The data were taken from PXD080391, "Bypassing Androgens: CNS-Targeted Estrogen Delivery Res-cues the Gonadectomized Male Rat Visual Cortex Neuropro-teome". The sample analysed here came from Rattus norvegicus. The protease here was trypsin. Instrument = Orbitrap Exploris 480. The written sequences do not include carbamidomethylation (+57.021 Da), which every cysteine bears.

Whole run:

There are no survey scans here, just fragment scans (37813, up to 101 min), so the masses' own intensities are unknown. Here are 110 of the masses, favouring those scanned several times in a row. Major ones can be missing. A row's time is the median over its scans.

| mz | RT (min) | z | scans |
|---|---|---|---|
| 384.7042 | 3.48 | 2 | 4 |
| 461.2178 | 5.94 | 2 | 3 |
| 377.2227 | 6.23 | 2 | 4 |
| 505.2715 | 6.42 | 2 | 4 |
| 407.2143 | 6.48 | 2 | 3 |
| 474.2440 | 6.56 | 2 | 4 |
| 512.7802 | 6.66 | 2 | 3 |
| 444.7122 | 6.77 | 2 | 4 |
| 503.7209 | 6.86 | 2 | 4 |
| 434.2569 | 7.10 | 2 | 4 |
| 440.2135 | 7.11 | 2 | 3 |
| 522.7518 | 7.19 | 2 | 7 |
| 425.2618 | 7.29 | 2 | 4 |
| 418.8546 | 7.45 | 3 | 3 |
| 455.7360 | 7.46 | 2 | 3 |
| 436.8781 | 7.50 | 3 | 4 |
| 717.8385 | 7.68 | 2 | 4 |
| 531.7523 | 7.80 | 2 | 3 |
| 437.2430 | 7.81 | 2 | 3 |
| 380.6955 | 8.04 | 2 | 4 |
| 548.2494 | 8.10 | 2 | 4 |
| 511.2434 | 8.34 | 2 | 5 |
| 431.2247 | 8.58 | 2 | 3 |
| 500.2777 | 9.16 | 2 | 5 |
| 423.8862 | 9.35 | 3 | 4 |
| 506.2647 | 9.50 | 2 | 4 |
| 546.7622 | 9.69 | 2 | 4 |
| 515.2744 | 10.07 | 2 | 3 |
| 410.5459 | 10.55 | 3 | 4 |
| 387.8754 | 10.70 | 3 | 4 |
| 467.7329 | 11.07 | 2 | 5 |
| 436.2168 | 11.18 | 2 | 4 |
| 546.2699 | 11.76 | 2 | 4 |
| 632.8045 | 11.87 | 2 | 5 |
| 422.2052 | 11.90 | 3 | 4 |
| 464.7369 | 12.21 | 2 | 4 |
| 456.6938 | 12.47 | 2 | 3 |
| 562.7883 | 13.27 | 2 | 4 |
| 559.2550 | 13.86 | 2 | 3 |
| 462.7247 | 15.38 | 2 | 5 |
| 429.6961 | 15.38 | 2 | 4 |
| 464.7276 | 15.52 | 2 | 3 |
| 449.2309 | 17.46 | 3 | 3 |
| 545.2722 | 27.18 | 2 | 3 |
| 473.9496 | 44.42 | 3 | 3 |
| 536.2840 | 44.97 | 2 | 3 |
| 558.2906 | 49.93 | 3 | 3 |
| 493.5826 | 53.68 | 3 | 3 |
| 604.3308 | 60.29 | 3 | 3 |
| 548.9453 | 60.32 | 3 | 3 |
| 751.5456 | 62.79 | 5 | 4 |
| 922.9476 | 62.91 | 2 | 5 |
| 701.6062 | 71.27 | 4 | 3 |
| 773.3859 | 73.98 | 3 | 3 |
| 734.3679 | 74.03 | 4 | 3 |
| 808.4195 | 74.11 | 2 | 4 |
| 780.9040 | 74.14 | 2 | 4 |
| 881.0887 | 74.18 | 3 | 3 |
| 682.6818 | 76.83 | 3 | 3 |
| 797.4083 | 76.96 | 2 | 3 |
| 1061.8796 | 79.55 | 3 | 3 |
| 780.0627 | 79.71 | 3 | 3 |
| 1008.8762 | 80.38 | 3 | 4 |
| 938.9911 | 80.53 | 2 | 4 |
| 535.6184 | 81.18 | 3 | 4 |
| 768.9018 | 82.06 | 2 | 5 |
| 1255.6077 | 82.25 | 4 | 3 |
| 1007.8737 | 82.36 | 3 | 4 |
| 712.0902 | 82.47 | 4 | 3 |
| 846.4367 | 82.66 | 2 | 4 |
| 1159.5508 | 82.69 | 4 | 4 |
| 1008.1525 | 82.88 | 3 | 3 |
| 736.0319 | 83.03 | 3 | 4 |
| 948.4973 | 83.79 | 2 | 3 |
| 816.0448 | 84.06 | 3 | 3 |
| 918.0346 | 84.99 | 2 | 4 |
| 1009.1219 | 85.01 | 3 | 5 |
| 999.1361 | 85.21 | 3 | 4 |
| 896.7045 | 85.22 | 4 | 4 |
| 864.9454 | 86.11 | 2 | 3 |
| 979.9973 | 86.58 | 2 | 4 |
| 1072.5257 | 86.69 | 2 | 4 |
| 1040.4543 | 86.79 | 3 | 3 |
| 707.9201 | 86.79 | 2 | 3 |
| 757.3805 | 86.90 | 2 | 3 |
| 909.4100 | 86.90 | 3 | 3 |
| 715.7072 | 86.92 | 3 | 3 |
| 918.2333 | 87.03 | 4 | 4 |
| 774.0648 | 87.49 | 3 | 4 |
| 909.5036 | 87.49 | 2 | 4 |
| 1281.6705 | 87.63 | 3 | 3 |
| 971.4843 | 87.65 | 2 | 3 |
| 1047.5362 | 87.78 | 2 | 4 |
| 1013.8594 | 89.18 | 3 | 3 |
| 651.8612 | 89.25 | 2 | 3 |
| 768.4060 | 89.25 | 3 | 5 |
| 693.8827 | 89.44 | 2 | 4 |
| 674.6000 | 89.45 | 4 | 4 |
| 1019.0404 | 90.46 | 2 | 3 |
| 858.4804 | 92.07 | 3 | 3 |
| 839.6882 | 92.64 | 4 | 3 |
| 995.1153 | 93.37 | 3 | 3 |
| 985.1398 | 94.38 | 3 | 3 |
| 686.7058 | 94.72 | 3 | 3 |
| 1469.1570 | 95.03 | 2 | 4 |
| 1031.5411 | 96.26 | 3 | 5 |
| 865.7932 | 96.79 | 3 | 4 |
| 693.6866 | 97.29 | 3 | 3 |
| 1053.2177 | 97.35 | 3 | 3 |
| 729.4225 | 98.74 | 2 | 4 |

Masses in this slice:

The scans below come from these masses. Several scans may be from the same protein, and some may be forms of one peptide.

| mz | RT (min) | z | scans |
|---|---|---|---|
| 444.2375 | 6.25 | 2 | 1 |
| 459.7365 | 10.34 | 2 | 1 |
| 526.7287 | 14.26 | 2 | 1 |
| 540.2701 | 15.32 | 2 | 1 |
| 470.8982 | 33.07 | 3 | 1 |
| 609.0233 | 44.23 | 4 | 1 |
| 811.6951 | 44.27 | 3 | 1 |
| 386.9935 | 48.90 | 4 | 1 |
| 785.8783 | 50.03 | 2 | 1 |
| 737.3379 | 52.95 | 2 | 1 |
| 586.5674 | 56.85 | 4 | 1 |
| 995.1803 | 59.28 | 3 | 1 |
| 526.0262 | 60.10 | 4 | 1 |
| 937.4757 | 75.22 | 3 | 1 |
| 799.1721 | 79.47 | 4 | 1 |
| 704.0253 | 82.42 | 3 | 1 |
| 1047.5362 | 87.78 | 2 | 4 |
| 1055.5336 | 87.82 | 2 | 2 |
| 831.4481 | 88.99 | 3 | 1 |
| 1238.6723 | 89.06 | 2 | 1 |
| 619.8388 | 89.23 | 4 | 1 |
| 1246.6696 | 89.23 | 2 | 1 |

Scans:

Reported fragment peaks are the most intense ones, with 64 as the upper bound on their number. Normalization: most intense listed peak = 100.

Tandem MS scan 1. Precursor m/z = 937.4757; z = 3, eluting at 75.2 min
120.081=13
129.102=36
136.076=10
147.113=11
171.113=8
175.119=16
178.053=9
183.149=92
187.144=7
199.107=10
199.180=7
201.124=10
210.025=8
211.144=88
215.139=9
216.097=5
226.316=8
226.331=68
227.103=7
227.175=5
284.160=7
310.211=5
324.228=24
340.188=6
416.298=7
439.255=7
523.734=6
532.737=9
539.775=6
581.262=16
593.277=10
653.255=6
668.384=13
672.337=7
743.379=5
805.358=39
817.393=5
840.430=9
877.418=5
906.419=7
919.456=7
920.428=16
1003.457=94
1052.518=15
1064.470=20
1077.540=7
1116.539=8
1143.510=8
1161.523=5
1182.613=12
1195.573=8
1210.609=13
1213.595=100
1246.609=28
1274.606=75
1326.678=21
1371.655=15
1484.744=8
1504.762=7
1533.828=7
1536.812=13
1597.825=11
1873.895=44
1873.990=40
Peptide: LTQDSRM(+15.99)ESPIPILPLPTPDSETEK 99%
From: Septin-5 (Septin5, Q9JJM9)
Annotated peaks:
1213.595 y(11)
1003.457 y(9)
183.149 int(PI-CO)
211.144 int(PI)
1274.606 b(11)
805.358 y(7)
129.102 y(1)-H2O
1246.609 a(11)
324.228 int(IPI)
1326.678 y(12)
1064.470 b(9)
581.262 b(10)++
1371.655 b(12)
1536.812 y(14)
1210.609 b(11)-CH4SO
1597.825 b(14)
147.113 y(1)
199.107 int(PT)
593.277 y(5)
532.737 b(9)++
215.139 b(2)
1484.744 b(13)
1116.539 y(10)
171.113 int(PT-CO)
1143.510 b(10)-H2O
1533.828 b(14)-CH4SO
199.180 int(IL-CO)
187.144 a(2)
523.734 b(9)-H2O++
1161.523 b(10)
227.175 int(IL)

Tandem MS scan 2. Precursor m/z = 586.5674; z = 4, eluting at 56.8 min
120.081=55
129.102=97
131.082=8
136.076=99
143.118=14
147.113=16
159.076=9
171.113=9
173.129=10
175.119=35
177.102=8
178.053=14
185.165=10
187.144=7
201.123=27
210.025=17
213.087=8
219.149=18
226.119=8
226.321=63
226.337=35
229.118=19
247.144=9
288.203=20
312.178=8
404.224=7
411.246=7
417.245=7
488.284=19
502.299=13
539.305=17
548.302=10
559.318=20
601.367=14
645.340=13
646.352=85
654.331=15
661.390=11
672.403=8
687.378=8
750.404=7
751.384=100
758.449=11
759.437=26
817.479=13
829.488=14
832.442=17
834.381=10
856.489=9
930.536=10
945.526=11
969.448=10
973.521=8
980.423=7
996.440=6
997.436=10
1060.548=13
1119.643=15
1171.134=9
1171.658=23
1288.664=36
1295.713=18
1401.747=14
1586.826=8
Peptide: LKDIDKQYVGFATLPN(+0.98)QVHR 85%; else another sequence or form 15%
From: a variant or close relative of Septin-5 (Septin5, Q9JJM9)
Annotated peaks:
751.384 y(6)
136.076 imm(Y)
120.081 imm(F)
175.119 y(1)
539.305 y(4)
654.331 y(5)
312.178 y(2)
411.246 y(3)

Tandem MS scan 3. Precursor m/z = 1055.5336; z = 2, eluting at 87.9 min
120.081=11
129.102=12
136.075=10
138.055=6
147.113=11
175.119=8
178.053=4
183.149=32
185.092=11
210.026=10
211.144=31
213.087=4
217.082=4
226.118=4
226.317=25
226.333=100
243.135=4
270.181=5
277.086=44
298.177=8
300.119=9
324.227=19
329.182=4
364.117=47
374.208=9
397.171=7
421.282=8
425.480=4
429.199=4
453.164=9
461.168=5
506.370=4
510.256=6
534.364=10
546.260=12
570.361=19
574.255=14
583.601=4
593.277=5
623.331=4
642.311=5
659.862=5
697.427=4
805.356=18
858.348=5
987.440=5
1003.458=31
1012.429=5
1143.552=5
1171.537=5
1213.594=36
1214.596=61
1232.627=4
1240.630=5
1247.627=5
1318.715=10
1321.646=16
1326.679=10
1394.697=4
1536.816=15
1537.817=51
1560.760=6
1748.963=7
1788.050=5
Against scan 1, this peptide measures about 700.35 Da lighter. Recurring here: scan 1's y(1), y(5), y(7), y(9), y(11), y(12) and y(14). Moved by the same mass: that scan's b(9) to 364.117 (b(3) here), b(10) to 461.168 (b(4) here), b(11) to 574.255 (b(5) here).
Peptide: M(+15.99)ESPIPILPLPTPDSETEK 99%
From: Septin-5 (Septin5, Q9JJM9)
Annotated peaks:
364.117 b(3)
277.086 b(2)
1213.594 y(11)
1003.458 y(9)
324.227 int(IPI)
805.356 y(7)
1536.816 y(14)
574.255 b(5)
546.260 a(5)
129.102 y(1)-H2O
147.113 y(1)
1326.679 y(12)
534.364 int(PIPIL)
300.119 b(3)-CH4SO
421.282 int(PIPI)
298.177 int(SPI)
397.171 b(4)-CH4SO
510.256 b(5)-CH4SO
593.277 y(5)
461.168 b(4)
213.087 b(2)-CH4SO

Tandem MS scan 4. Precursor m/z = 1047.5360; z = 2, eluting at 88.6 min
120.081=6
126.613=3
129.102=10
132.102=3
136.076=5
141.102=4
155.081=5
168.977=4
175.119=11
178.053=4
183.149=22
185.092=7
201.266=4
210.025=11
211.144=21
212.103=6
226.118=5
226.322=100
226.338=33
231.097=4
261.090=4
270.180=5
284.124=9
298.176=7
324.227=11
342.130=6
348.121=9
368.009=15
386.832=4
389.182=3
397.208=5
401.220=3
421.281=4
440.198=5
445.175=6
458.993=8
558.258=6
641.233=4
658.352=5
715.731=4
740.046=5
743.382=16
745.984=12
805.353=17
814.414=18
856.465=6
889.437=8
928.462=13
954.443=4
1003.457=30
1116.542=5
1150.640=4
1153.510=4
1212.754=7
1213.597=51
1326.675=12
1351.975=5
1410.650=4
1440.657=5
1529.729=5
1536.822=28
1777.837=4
Against scan 3, the neutral mass is about 16.00 Da lighter. Recurring here: scan 3's y(7), y(9), y(11), y(12) and y(14). Moved by the same mass: scan 3's b(2) to 261.090, b(3) to 348.121, b(4) to 445.175, b(5) to 558.258.
Peptide: MESPIPILPLPTPDSETEK 99%
From: Septin-5 (Septin5, Q9JJM9)
Annotated peaks:
1213.597 y(11)
1003.457 y(9)
1536.822 y(14)
805.353 y(7)
1326.675 y(12)
324.227 int(IPI)
129.102 y(1)-H2O
348.121 b(3)
298.176 int(SPI)
445.175 b(4)
558.258 b(5)
1116.542 y(10)
421.281 int(PIPI)
261.090 b(2)

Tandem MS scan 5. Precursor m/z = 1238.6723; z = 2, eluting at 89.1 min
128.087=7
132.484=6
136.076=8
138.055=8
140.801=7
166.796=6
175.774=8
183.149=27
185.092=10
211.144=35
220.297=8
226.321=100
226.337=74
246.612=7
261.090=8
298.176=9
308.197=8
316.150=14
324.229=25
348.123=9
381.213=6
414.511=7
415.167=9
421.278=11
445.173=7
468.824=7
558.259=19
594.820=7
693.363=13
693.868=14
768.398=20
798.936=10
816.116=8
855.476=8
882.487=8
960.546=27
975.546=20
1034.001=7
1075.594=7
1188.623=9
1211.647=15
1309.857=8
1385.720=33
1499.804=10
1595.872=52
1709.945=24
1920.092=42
Compared with scan 4, this peptide measures about 382.27 Da heavier. Recurring here: that scan's b(2), b(3), b(4) and b(5). Shifted by that mass: that scan's y(9) to 1385.720 (y(12) here), y(11) to 1595.872 (y(14) here).
Peptide: MESPIPILPLPTPDSETEKLIR 90%
From: Septin-5 (Septin5, Q9JJM9)
Annotated peaks:
1595.872 y(14)
1385.720 y(12)
324.229 int(IPI)
975.546 y(8)
768.398 b(7)
558.259 b(5)
693.868 y(12)++ M+1
693.363 y(12)++
421.278 int(PIPI)
348.123 b(3)
298.176 int(SPI)
261.090 b(2)
308.197 int(PIP)
445.173 b(4)

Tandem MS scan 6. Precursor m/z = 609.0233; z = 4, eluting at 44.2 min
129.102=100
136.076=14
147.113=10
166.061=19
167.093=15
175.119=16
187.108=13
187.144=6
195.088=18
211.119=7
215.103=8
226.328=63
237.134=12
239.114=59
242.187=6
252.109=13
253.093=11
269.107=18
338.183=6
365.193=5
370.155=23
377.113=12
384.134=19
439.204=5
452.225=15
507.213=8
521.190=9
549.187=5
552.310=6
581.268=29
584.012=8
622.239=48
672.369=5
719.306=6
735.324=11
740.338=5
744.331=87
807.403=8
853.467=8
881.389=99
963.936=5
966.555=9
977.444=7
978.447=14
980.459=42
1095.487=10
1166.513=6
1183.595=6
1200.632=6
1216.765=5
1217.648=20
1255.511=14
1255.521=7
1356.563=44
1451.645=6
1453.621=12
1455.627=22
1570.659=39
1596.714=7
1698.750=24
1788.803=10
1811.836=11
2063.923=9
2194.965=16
Peptide: THMHDLKDVTCDVHYENYR 99%
From: Septin-5 (Septin5, Q9JJM9)
Annotated peaks:
881.389 y(6)
744.331 y(5)
239.114 b(2)
622.239 b(5)
1356.563 y(10)
980.459 y(7)
1570.659 y(12)
581.268 y(4)
1698.750 y(13)
370.155 b(3)
1455.627 y(11)
384.134 int(MHD)
269.107 int(HM)
2194.965 y(17)
175.119 y(1)
452.225 y(3)
978.447 b(8)
136.076 imm(Y)
187.108 int(DV-CO)
1453.621 b(12)
377.113 int(TCD)
237.134 int(VH)
1811.836 y(14)
253.093 int(HD)
735.324 b(6)
1095.487 y(8)
2063.923 y(16)
521.190 int(HMHD)
507.213 b(4)
215.103 int(DV)
211.119 a(2)
1255.521 y(9)
338.183 y(2)
242.187 int(LK)
1166.513 y(18)++
963.936 y(15)++

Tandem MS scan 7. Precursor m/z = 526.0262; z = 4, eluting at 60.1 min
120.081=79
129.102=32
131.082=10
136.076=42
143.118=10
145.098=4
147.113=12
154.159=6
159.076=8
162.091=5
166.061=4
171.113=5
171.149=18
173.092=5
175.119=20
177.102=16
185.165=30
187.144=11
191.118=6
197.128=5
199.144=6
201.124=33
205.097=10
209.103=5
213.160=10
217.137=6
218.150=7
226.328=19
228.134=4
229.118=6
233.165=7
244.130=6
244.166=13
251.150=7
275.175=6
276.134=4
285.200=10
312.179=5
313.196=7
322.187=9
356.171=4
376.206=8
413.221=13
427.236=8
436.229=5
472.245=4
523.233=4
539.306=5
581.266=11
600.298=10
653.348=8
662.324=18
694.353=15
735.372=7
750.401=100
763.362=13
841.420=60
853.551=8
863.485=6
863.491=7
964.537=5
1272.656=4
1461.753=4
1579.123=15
Compared with scan 2, this peptide measures about 242.16 Da lighter. The peaks in common include that scan's y(1), y(2) and y(4).
Peptide: DIDKQYVGFATLPNQVHR 99%
From: Septin-5 (Septin5, Q9JJM9)
Annotated peaks:
750.401 y(6)
120.081 imm(F)
136.076 imm(Y)
201.124 a(2)
175.119 y(1)
177.102 int(GF-CO)
763.362 b(6)
205.097 int(GF)
600.298 b(5)
653.348 y(5)
735.372 a(6)
229.118 b(2)
863.485 y(7)
244.130 int(DK)
964.537 y(8)
312.179 y(2)
173.092 int(AT)
539.306 y(4)
145.098 int(AT-CO)
472.245 b(4)
276.134 int(GFA)
228.134 int(QV)

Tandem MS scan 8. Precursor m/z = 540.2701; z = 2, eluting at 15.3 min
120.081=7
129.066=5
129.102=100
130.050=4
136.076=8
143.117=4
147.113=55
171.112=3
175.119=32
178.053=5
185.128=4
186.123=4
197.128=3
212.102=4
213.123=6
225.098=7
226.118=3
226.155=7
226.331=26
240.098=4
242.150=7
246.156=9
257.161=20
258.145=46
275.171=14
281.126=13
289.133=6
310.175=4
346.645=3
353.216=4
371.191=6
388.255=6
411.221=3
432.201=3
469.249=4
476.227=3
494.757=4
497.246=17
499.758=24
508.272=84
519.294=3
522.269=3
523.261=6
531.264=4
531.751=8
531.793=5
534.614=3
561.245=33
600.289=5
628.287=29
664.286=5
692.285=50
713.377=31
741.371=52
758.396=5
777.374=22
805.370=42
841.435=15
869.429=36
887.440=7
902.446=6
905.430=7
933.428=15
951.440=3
Peptide: RM(+15.99)QEMLQK 99%
From: Septin-5 (Septin5, Q9JJM9)
Annotated peaks:
129.102 y(1)-H2O
508.272 p-CH4SO++
147.113 y(1)
741.371 b(6)-CH4SO
692.285 b(5)
258.145 y(2)-NH3
805.370 b(6)
869.429 b(7)-CH4SO
561.245 b(4)
628.287 b(5)-CH4SO
777.374 a(6)
257.161 y(2)-H2O
497.246 b(4)-CH4SO
933.428 b(7)
275.171 y(2)
281.126 b(4)++
905.430 y(7)-H2O
388.255 y(3)
664.286 a(5)
531.264 p-H2O++
432.201 b(3)
519.294 y(4)
346.645 b(5)++

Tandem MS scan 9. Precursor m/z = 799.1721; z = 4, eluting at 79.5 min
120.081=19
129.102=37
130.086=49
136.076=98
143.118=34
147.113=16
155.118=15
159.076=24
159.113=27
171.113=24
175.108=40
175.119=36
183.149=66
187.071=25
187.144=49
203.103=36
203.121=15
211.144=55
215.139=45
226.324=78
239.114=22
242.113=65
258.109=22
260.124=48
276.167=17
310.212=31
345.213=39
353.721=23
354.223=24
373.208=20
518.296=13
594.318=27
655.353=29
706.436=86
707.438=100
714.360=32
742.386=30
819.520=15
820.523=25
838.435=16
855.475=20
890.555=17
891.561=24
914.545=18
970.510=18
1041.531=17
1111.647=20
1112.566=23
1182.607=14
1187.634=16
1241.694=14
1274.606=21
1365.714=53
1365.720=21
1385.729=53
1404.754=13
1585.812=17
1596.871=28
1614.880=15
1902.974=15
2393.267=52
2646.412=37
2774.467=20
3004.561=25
Peptide: LTQDSRM(+15.99)ESPIPILPLPTPDSETEKLIR as its M+1 isotope 50%; else LTQ(+0.98)DSRM(+15.99)ESPIPILPLPTPDSETEKLIR 10%; else another sequence or form 40%
A deamidated peptide is hard to tell from a heavier isotope of the unmodified one.
From: Septin-5 (Septin5, Q9JJM9), if the peptide is right
Annotated peaks (top candidate):
1385.729 y(12)
187.144 a(2)
215.139 b(2)
175.119 y(1)
594.318 y(10)++
1274.606 b(11)
1187.634 y(10)

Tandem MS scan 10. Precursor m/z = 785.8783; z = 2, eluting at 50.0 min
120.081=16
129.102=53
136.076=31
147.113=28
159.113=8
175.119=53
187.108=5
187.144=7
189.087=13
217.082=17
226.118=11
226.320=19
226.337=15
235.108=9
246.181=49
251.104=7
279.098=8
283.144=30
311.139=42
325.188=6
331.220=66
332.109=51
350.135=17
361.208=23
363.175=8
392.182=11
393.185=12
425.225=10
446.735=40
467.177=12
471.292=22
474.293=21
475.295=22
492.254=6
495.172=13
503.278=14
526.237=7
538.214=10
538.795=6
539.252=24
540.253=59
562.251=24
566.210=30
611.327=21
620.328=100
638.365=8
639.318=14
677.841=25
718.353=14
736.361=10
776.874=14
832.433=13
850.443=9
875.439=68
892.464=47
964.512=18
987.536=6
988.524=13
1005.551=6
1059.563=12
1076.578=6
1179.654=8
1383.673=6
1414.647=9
Peptide: SEDYALPSYVDRR 99%
From: Cytochrome c oxidase subunit 4 isoform 1, mitochondrial (Cox4i1, P10888)
Annotated peaks:
620.328 y(10)++
875.439 y(7)-NH3
331.220 y(2)
175.119 y(1)
332.109 b(3)
892.464 y(7)
446.735 y(7)++
136.076 imm(Y)
566.210 b(5)
677.841 y(11)++
562.251 int(PSYVD)
611.327 y(10)-H2O++
217.082 b(2)
350.135 int(DYA)
503.278 y(8)++
718.353 int(PSYVDR)
776.874 p-H2O++
988.524 y(8)-NH3
189.087 a(2)
495.172 b(4)
1059.563 y(9)-NH3
467.177 a(4)
538.214 a(5)
235.108 int(YA)
279.098 int(DY)
251.104 int(SY)
1076.578 y(9)
538.795 y(9)++
987.536 y(8)-H2O
1005.551 y(8)

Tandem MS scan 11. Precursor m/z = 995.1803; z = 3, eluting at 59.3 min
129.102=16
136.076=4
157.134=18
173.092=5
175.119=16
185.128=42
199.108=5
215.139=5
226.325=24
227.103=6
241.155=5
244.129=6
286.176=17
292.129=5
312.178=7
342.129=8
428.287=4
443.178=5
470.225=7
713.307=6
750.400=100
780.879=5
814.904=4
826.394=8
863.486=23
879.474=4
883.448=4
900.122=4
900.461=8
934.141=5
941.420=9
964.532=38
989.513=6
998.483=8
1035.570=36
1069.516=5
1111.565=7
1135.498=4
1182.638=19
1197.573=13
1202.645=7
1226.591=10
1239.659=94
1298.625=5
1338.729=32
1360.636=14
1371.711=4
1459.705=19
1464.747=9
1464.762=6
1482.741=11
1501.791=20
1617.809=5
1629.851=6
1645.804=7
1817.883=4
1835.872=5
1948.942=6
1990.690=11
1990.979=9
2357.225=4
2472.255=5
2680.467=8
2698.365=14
Compared with scan 7, this peptide measures about 882.44 Da heavier. The peaks in common include that scan's y(1), y(2), y(6), y(7) and y(8). Shifted by that mass: that scan's b(2) to 1111.565 (b(10) here), b(5) to 1482.741 (b(13) here), b(6) to 1645.804 (b(14) here).
Peptide: LATPEDKQDIDKQYVGFATLPNQVHR 99%
From: Septin-5 (Septin5, Q9JJM9)
Annotated peaks:
750.400 y(6)
1239.659 y(11)
185.128 b(2)
964.532 y(8)
1035.570 y(9)
1338.729 y(12)
863.486 y(7)
1501.791 y(13)
1182.638 y(10)
157.134 a(2)
286.176 b(3)
175.119 y(1)
2698.365 y(23)
1482.741 b(13)
1226.591 b(11)
900.461 y(23)+++ M+1
342.129 int(PED)
998.483 b(9)
470.225 int(PEDK)
1645.804 b(14)
312.178 y(2)
1111.565 b(10)
227.103 int(PE)
1629.851 y(14)
713.307 int(PEDKQD)
244.129 int(DK)
989.513 p-NH3+++
199.108 int(TP)
1617.809 a(14)
2472.255 y(21)
173.092 int(AT)
443.178 int(TPED)
292.129 int(QY)
215.139 int(TL)
136.076 imm(Y)
883.448 b(8)
879.474 y(15)++
2357.225 y(20)
900.122 y(23)+++

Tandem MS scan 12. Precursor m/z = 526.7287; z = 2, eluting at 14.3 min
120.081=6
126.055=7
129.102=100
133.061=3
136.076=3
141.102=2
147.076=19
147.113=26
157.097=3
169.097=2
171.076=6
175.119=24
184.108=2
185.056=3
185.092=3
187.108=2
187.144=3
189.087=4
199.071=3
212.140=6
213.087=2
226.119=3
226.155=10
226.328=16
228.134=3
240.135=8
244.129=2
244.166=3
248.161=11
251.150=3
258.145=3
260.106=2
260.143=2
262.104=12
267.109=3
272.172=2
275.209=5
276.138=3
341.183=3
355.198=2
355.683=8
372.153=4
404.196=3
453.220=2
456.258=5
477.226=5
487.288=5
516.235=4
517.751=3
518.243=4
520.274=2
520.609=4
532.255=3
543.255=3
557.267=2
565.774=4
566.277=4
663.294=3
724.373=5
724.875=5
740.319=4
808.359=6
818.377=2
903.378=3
Peptide: M(+15.99)KQQMQDQ 90%
From: a variant or close relative of Septin-5 (Septin5, Q9JJM9)
Annotated peaks:
147.076 y(1)
262.104 y(2)
212.140 b(2)-CH4SO
372.153 y(3)-H2O
532.255 b(4)
404.196 b(3)
663.294 b(5)
276.138 b(2)

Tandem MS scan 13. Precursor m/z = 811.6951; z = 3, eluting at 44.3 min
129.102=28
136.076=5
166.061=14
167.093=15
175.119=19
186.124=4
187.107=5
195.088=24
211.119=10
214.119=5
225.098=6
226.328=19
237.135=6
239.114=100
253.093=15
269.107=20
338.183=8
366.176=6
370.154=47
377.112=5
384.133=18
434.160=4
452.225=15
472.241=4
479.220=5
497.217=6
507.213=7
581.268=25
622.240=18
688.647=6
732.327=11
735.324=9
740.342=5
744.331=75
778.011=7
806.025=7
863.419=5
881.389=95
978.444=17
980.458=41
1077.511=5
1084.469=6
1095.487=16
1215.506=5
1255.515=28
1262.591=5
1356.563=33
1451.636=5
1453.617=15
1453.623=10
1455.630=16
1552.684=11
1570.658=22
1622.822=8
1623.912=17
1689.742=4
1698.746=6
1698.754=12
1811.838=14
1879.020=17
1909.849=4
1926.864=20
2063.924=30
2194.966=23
The same neutral mass as scan 6, in a different charge state and at about the same time. The peaks in common include scan 6's y(9), y(10), y(11), y(12), y(13), y(14), y(16) and y(17).
Peptide: THMHDLKDVTCDVHYENYR 99%
From: Septin-5 (Septin5, Q9JJM9)
Annotated peaks:
239.114 b(2)
881.389 y(6)
744.331 y(5)
370.154 b(3)
980.458 y(7)
1356.563 y(10)
2063.924 y(16)
1255.515 y(9)
581.268 y(4)
2194.966 y(17)
1570.658 y(12)
269.107 int(HM)
1926.864 y(15)
175.119 y(1)
622.240 b(5)
384.133 int(MHD)
978.444 b(8)
1095.487 y(8)
1455.630 y(11)
253.093 int(HD)
452.225 y(3)
1453.617 b(12)
1811.838 y(14)
1698.754 y(13)
1552.684 b(13)
732.327 y(17)+++
211.119 a(2)
735.324 b(6)
338.183 y(2)
806.025 p-NH3+++
778.011 y(18)+++
507.213 b(4)
225.098 int(HD-CO)
688.647 y(16)+++
237.135 int(VH)
366.176 int(HDL)
497.217 int(MHDL)
1077.511 b(9)
479.220 a(4)
136.076 imm(Y)
863.419 b(7)
377.112 int(TCD)
1689.742 b(14)
1909.849 y(15)-NH3
472.241 int(DLKD)

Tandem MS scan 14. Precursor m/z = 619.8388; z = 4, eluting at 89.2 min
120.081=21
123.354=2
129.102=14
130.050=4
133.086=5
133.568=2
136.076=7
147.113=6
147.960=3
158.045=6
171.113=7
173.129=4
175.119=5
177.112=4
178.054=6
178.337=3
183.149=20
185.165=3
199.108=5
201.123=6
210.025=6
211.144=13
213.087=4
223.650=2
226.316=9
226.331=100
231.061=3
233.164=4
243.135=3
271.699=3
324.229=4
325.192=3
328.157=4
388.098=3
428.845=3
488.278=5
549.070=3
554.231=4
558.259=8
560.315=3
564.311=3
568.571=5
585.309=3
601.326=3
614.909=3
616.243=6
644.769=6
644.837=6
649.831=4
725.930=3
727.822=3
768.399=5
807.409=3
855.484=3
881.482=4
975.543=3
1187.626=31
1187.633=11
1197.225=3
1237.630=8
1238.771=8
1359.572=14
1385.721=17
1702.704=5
The same neutral mass as scan 5, at another charge and at about the same time. Recurring here: scan 5's b(5), b(7), y(8) and y(12).
Peptide: MESPIPILPLPTPDSETEKLIR 90%
From: Septin-5 (Septin5, Q9JJM9)
Annotated peaks:
1187.626 y(10)
1385.721 y(12)
558.259 b(5)
644.837 y(11)++
175.119 y(1)
768.399 b(7)
488.278 y(8)++
881.482 b(8)
975.543 y(8)
585.309 y(10)-H2O++

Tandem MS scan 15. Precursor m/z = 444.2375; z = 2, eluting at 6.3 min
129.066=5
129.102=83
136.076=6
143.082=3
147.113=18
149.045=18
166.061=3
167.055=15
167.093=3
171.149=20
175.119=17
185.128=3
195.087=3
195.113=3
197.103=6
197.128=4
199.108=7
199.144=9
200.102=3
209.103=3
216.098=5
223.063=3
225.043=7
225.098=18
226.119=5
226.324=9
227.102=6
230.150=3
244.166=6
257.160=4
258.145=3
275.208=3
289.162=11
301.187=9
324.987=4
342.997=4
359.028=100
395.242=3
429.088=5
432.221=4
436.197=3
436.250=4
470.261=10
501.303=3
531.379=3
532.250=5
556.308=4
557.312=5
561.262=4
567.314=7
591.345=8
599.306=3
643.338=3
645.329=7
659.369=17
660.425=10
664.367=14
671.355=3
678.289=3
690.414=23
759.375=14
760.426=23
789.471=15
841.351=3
Peptide: KNIQDNR 90%
From: Septin-5 (Septin5, Q9JJM9) (or a close relative)
Annotated peaks:
175.119 y(1)
759.375 y(6)
289.162 y(2)
645.329 y(5)
532.250 y(4)
226.119 b(2)-NH3

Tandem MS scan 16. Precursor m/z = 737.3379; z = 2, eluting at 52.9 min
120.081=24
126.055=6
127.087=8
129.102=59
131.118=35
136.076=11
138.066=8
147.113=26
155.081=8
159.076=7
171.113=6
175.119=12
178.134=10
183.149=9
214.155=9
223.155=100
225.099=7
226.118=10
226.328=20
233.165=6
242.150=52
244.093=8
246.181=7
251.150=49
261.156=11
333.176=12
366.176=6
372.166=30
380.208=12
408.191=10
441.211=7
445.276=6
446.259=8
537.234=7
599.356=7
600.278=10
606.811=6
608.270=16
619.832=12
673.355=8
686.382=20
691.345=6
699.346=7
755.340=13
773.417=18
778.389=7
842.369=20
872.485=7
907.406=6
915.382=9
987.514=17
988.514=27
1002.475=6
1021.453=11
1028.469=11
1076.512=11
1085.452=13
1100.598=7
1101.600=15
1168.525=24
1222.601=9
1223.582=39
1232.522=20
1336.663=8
Peptide: IQFNESFAEM(+15.99)NK 99%
From: Cytochrome c oxidase subunit 4 isoform 1, mitochondrial (Cox4i1, P10888)
Annotated peaks:
129.102 y(1)-H2O
242.150 b(2)
147.113 y(1)
1168.525 y(10)-CH4SO
120.081 imm(F)
1232.522 y(10)
842.369 y(7)
608.270 y(5)
1085.452 y(9)
755.340 y(6)
261.156 y(2)
1021.453 y(9)-CH4SO
408.191 y(3)
214.155 a(2)
537.234 y(4)
691.345 y(6)-CH4SO

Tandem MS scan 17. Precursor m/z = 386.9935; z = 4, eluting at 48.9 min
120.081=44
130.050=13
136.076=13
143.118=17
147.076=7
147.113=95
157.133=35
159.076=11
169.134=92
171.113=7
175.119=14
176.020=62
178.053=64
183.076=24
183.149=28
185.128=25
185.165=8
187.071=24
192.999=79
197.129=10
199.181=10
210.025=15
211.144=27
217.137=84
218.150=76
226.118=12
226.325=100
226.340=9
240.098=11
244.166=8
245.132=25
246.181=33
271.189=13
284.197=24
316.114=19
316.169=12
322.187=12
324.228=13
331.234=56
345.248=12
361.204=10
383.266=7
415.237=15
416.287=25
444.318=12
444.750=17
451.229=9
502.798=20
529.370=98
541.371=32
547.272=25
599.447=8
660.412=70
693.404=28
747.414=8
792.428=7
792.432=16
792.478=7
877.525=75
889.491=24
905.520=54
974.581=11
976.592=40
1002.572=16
Peptide: ALHEKVNIVPLIAK 99%
From: Septin-5 (Septin5, Q9JJM9)
Annotated peaks:
147.113 y(1)
218.150 y(2)
877.525 a(8)
331.234 y(3)
905.520 b(8)
157.133 a(2)
541.371 y(5)
185.128 b(2)
502.798 b(9)++
444.750 b(8)-NH3++
792.432 b(7)
324.228 int(PLI)
271.189 y(5)++
444.318 y(4)
322.187 b(3)
226.118 b(4)++
451.229 b(4)

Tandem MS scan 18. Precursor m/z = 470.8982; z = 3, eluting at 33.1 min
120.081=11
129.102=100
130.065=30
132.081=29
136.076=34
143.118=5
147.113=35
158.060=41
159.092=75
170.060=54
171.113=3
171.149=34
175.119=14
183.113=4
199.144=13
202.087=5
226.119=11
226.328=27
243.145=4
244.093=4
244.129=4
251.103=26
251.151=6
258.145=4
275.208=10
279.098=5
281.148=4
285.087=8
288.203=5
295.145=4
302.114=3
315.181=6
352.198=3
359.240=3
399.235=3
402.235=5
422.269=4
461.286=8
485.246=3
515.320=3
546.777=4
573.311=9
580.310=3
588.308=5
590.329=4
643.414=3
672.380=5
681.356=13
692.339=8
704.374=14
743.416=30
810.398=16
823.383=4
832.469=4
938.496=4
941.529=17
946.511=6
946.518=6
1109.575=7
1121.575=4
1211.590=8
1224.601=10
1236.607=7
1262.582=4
Peptide: WDYNKNEWKK 99%
From: Cytochrome c oxidase subunit 4 isoform 1, mitochondrial (Cox4i1, P10888)
Annotated peaks:
129.102 y(1)-H2O
159.092 imm(W)
147.113 y(1)
136.076 imm(Y)
704.374 y(5)
275.208 y(2)
1224.601 y(9)
461.286 y(3)
1109.575 y(8)
946.511 y(7)
590.329 y(4)
832.469 y(6)
546.777 y(8)-NH3++
302.114 b(2)

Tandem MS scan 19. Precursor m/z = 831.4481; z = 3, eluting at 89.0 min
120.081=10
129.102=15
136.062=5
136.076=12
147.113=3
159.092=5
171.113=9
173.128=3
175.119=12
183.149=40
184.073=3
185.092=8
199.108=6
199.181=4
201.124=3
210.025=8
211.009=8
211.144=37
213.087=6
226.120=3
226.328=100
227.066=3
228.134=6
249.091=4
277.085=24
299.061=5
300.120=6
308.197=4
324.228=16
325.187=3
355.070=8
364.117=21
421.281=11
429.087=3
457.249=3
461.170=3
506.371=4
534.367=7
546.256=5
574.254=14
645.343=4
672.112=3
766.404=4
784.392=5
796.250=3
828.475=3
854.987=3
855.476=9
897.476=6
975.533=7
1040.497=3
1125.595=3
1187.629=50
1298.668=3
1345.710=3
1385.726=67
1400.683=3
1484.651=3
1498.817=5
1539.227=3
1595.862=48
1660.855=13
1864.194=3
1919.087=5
Relative to scan 5, the neutral mass is about 15.99 Da heavier. Shared peaks include scan 5's y(12) and y(14). Shifted by that mass: that scan's b(2) to 277.085, b(3) to 364.117, b(4) to 461.170, b(5) to 574.254, b(7) to 784.392.
Peptide: M(+15.99)ESPIPILPLPTPDSETEKLIR 99%
From: Septin-5 (Septin5, Q9JJM9)
Annotated peaks:
1385.726 y(12)
1187.629 y(10)
1595.862 y(14)
277.085 b(2)
364.117 b(3)
324.228 int(IPI)
574.254 b(5)
175.119 y(1)
421.281 int(PIPI)
534.367 int(PIPIL)
213.087 b(2)-CH4SO
897.476 b(8)
300.120 b(3)-CH4SO
784.392 b(7)
1498.817 y(13)
1919.087 y(17)
546.256 a(5)
308.197 int(PIP)
249.091 a(2)
461.170 b(4)

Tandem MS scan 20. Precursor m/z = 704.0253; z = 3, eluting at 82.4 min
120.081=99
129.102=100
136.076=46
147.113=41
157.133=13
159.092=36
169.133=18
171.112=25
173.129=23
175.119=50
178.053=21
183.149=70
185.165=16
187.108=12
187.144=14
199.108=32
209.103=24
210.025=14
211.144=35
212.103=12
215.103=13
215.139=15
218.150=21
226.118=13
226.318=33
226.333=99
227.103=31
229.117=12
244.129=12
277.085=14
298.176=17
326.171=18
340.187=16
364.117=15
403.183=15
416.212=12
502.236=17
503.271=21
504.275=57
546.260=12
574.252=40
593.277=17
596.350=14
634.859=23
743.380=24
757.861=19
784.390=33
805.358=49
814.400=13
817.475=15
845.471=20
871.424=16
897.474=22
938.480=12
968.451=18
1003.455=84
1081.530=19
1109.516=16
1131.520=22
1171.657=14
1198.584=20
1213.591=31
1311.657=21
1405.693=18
Same neutral mass as scan 3, in a different charge state, but 5 min earlier. Shared peaks include scan 3's b(2), b(3), b(5), y(1), y(5), y(7), y(9) and y(11).
Peptide: M(+15.99)ESPIPILPLPTPDSETEK 99%
From: Septin-5 (Septin5, Q9JJM9)
Annotated peaks:
129.102 y(1)-H2O
1003.455 y(9)
805.358 y(7)
147.113 y(1)
574.252 b(5)
784.390 b(7)
1213.591 y(11)
897.474 b(8)
593.277 y(5)
502.236 y(9)++
298.176 int(SPI)
364.117 b(3)
403.183 y(7)++
277.085 b(2)
546.260 a(5)

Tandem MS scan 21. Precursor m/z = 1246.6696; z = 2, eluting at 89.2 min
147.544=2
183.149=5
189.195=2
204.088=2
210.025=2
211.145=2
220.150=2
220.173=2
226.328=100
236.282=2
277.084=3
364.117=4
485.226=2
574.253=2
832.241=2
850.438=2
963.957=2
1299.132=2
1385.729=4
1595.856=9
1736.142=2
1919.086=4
The same neutral mass as scan 19, in a different charge state and at about the same time. The peaks in common include that scan's b(2), b(3), b(5), y(12), y(14) and y(17).
Peptide: M(+15.99)ESPIPILPLPTPDSETEKLIR 60%; else another sequence or form 40%
From: Septin-5 (Septin5, Q9JJM9), if the peptide is right
Annotated peaks:
1595.856 y(14)
364.117 b(3)
1919.086 y(17)
1385.729 y(12)
277.084 b(2)
574.253 b(5)

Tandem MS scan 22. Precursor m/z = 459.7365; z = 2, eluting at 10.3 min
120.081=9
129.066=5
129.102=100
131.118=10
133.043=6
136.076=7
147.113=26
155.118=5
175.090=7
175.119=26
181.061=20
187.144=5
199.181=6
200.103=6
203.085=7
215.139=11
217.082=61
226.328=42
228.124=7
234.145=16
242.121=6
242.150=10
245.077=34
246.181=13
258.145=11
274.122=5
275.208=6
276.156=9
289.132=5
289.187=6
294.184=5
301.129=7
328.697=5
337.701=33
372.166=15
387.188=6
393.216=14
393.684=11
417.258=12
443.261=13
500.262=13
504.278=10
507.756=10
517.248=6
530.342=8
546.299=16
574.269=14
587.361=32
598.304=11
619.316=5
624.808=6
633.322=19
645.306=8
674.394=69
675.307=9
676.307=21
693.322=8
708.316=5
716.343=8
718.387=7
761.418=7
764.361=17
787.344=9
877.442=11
Peptide: DESGLNRK 99%
From: Septin-5 (Septin5, Q9JJM9) (or a close relative)
Annotated peaks:
129.102 y(1)-H2O
674.394 y(6)
217.082 a(2)
245.077 b(2)
337.701 y(6)++
587.361 y(5)
147.113 y(1)
393.216 y(7)-H2O++
417.258 y(3)
258.145 int(SGL)
530.342 y(4)
387.188 int(ESGL)
328.697 y(6)-H2O++
294.184 y(5)++
Likely interfering peptide: KAYHLACKEEK (3+), giving y(2) 276.156, b(4) 500.262, y(5) 693.322, y(6) 764.361, y(7) 877.442

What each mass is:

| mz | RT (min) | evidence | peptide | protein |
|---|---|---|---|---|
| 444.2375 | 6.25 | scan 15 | KNIQDNR | Septin5 (or a close relative) |
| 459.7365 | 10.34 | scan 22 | DESGLNRK | Septin5 (or a close relative) |
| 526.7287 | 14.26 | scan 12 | M(+15.99)KQQMQDQ | a variant or close relative of Septin5 |
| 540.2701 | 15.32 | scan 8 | RM(+15.99)QEMLQK | Septin5 |
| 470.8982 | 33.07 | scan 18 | WDYNKNEWKK | Cox4i1 |
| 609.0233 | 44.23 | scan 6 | THMHDLKDVTCDVHYENYR | Septin5 |
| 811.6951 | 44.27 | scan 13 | THMHDLKDVTCDVHYENYR | Septin5 |
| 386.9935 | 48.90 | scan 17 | ALHEKVNIVPLIAK | Septin5 |
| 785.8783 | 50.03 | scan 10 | SEDYALPSYVDRR | Cox4i1 |
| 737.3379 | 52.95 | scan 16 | IQFNESFAEM(+15.99)NK | Cox4i1 |
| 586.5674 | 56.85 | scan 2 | LKDIDKQYVGFATLPN(+0.98)QVHR | a variant or close relative of Septin5 |
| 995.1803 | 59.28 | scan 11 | LATPEDKQDIDKQYVGFATLPNQVHR | Septin5 |
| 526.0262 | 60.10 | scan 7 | DIDKQYVGFATLPNQVHR | Septin5 |
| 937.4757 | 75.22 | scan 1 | LTQDSRM(+15.99)ESPIPILPLPTPDSETEK | Septin5 |
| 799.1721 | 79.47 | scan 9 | LTQDSRM(+15.99)ESPIPILPLPTPDSETEKLIR as its M+1 isotope (uncertain) | Septin5, if the peptide is right |
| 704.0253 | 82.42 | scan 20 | M(+15.99)ESPIPILPLPTPDSETEK | Septin5 |
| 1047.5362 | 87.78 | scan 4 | MESPIPILPLPTPDSETEK | Septin5 |
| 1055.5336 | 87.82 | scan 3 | M(+15.99)ESPIPILPLPTPDSETEK | Septin5 |
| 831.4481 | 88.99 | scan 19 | M(+15.99)ESPIPILPLPTPDSETEKLIR | Septin5 |
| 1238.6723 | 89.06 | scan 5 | MESPIPILPLPTPDSETEKLIR | Septin5 |
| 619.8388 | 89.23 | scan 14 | MESPIPILPLPTPDSETEKLIR | Septin5 |
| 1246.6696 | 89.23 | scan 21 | M(+15.99)ESPIPILPLPTPDSETEKLIR (uncertain) | Septin5, if the peptide is right |

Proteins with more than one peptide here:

- Scans 1, 2, 3, 4, 5, 6, 7, 8, 11, 12, 13, 14, 15, 17, 19, 20 and 22: 12 peptides of Septin-5 (Septin5, Q9JJM9) or of its close relatives. Scans 9 and 21 may belong here too.
- Scans 10, 16 and 18: 3 peptides of Cytochrome c oxidase subunit 4 isoform 1, mitochondrial (Cox4i1, P10888). These scans cover residues 30-42, 84-95 and 160-169 of its 169 residues.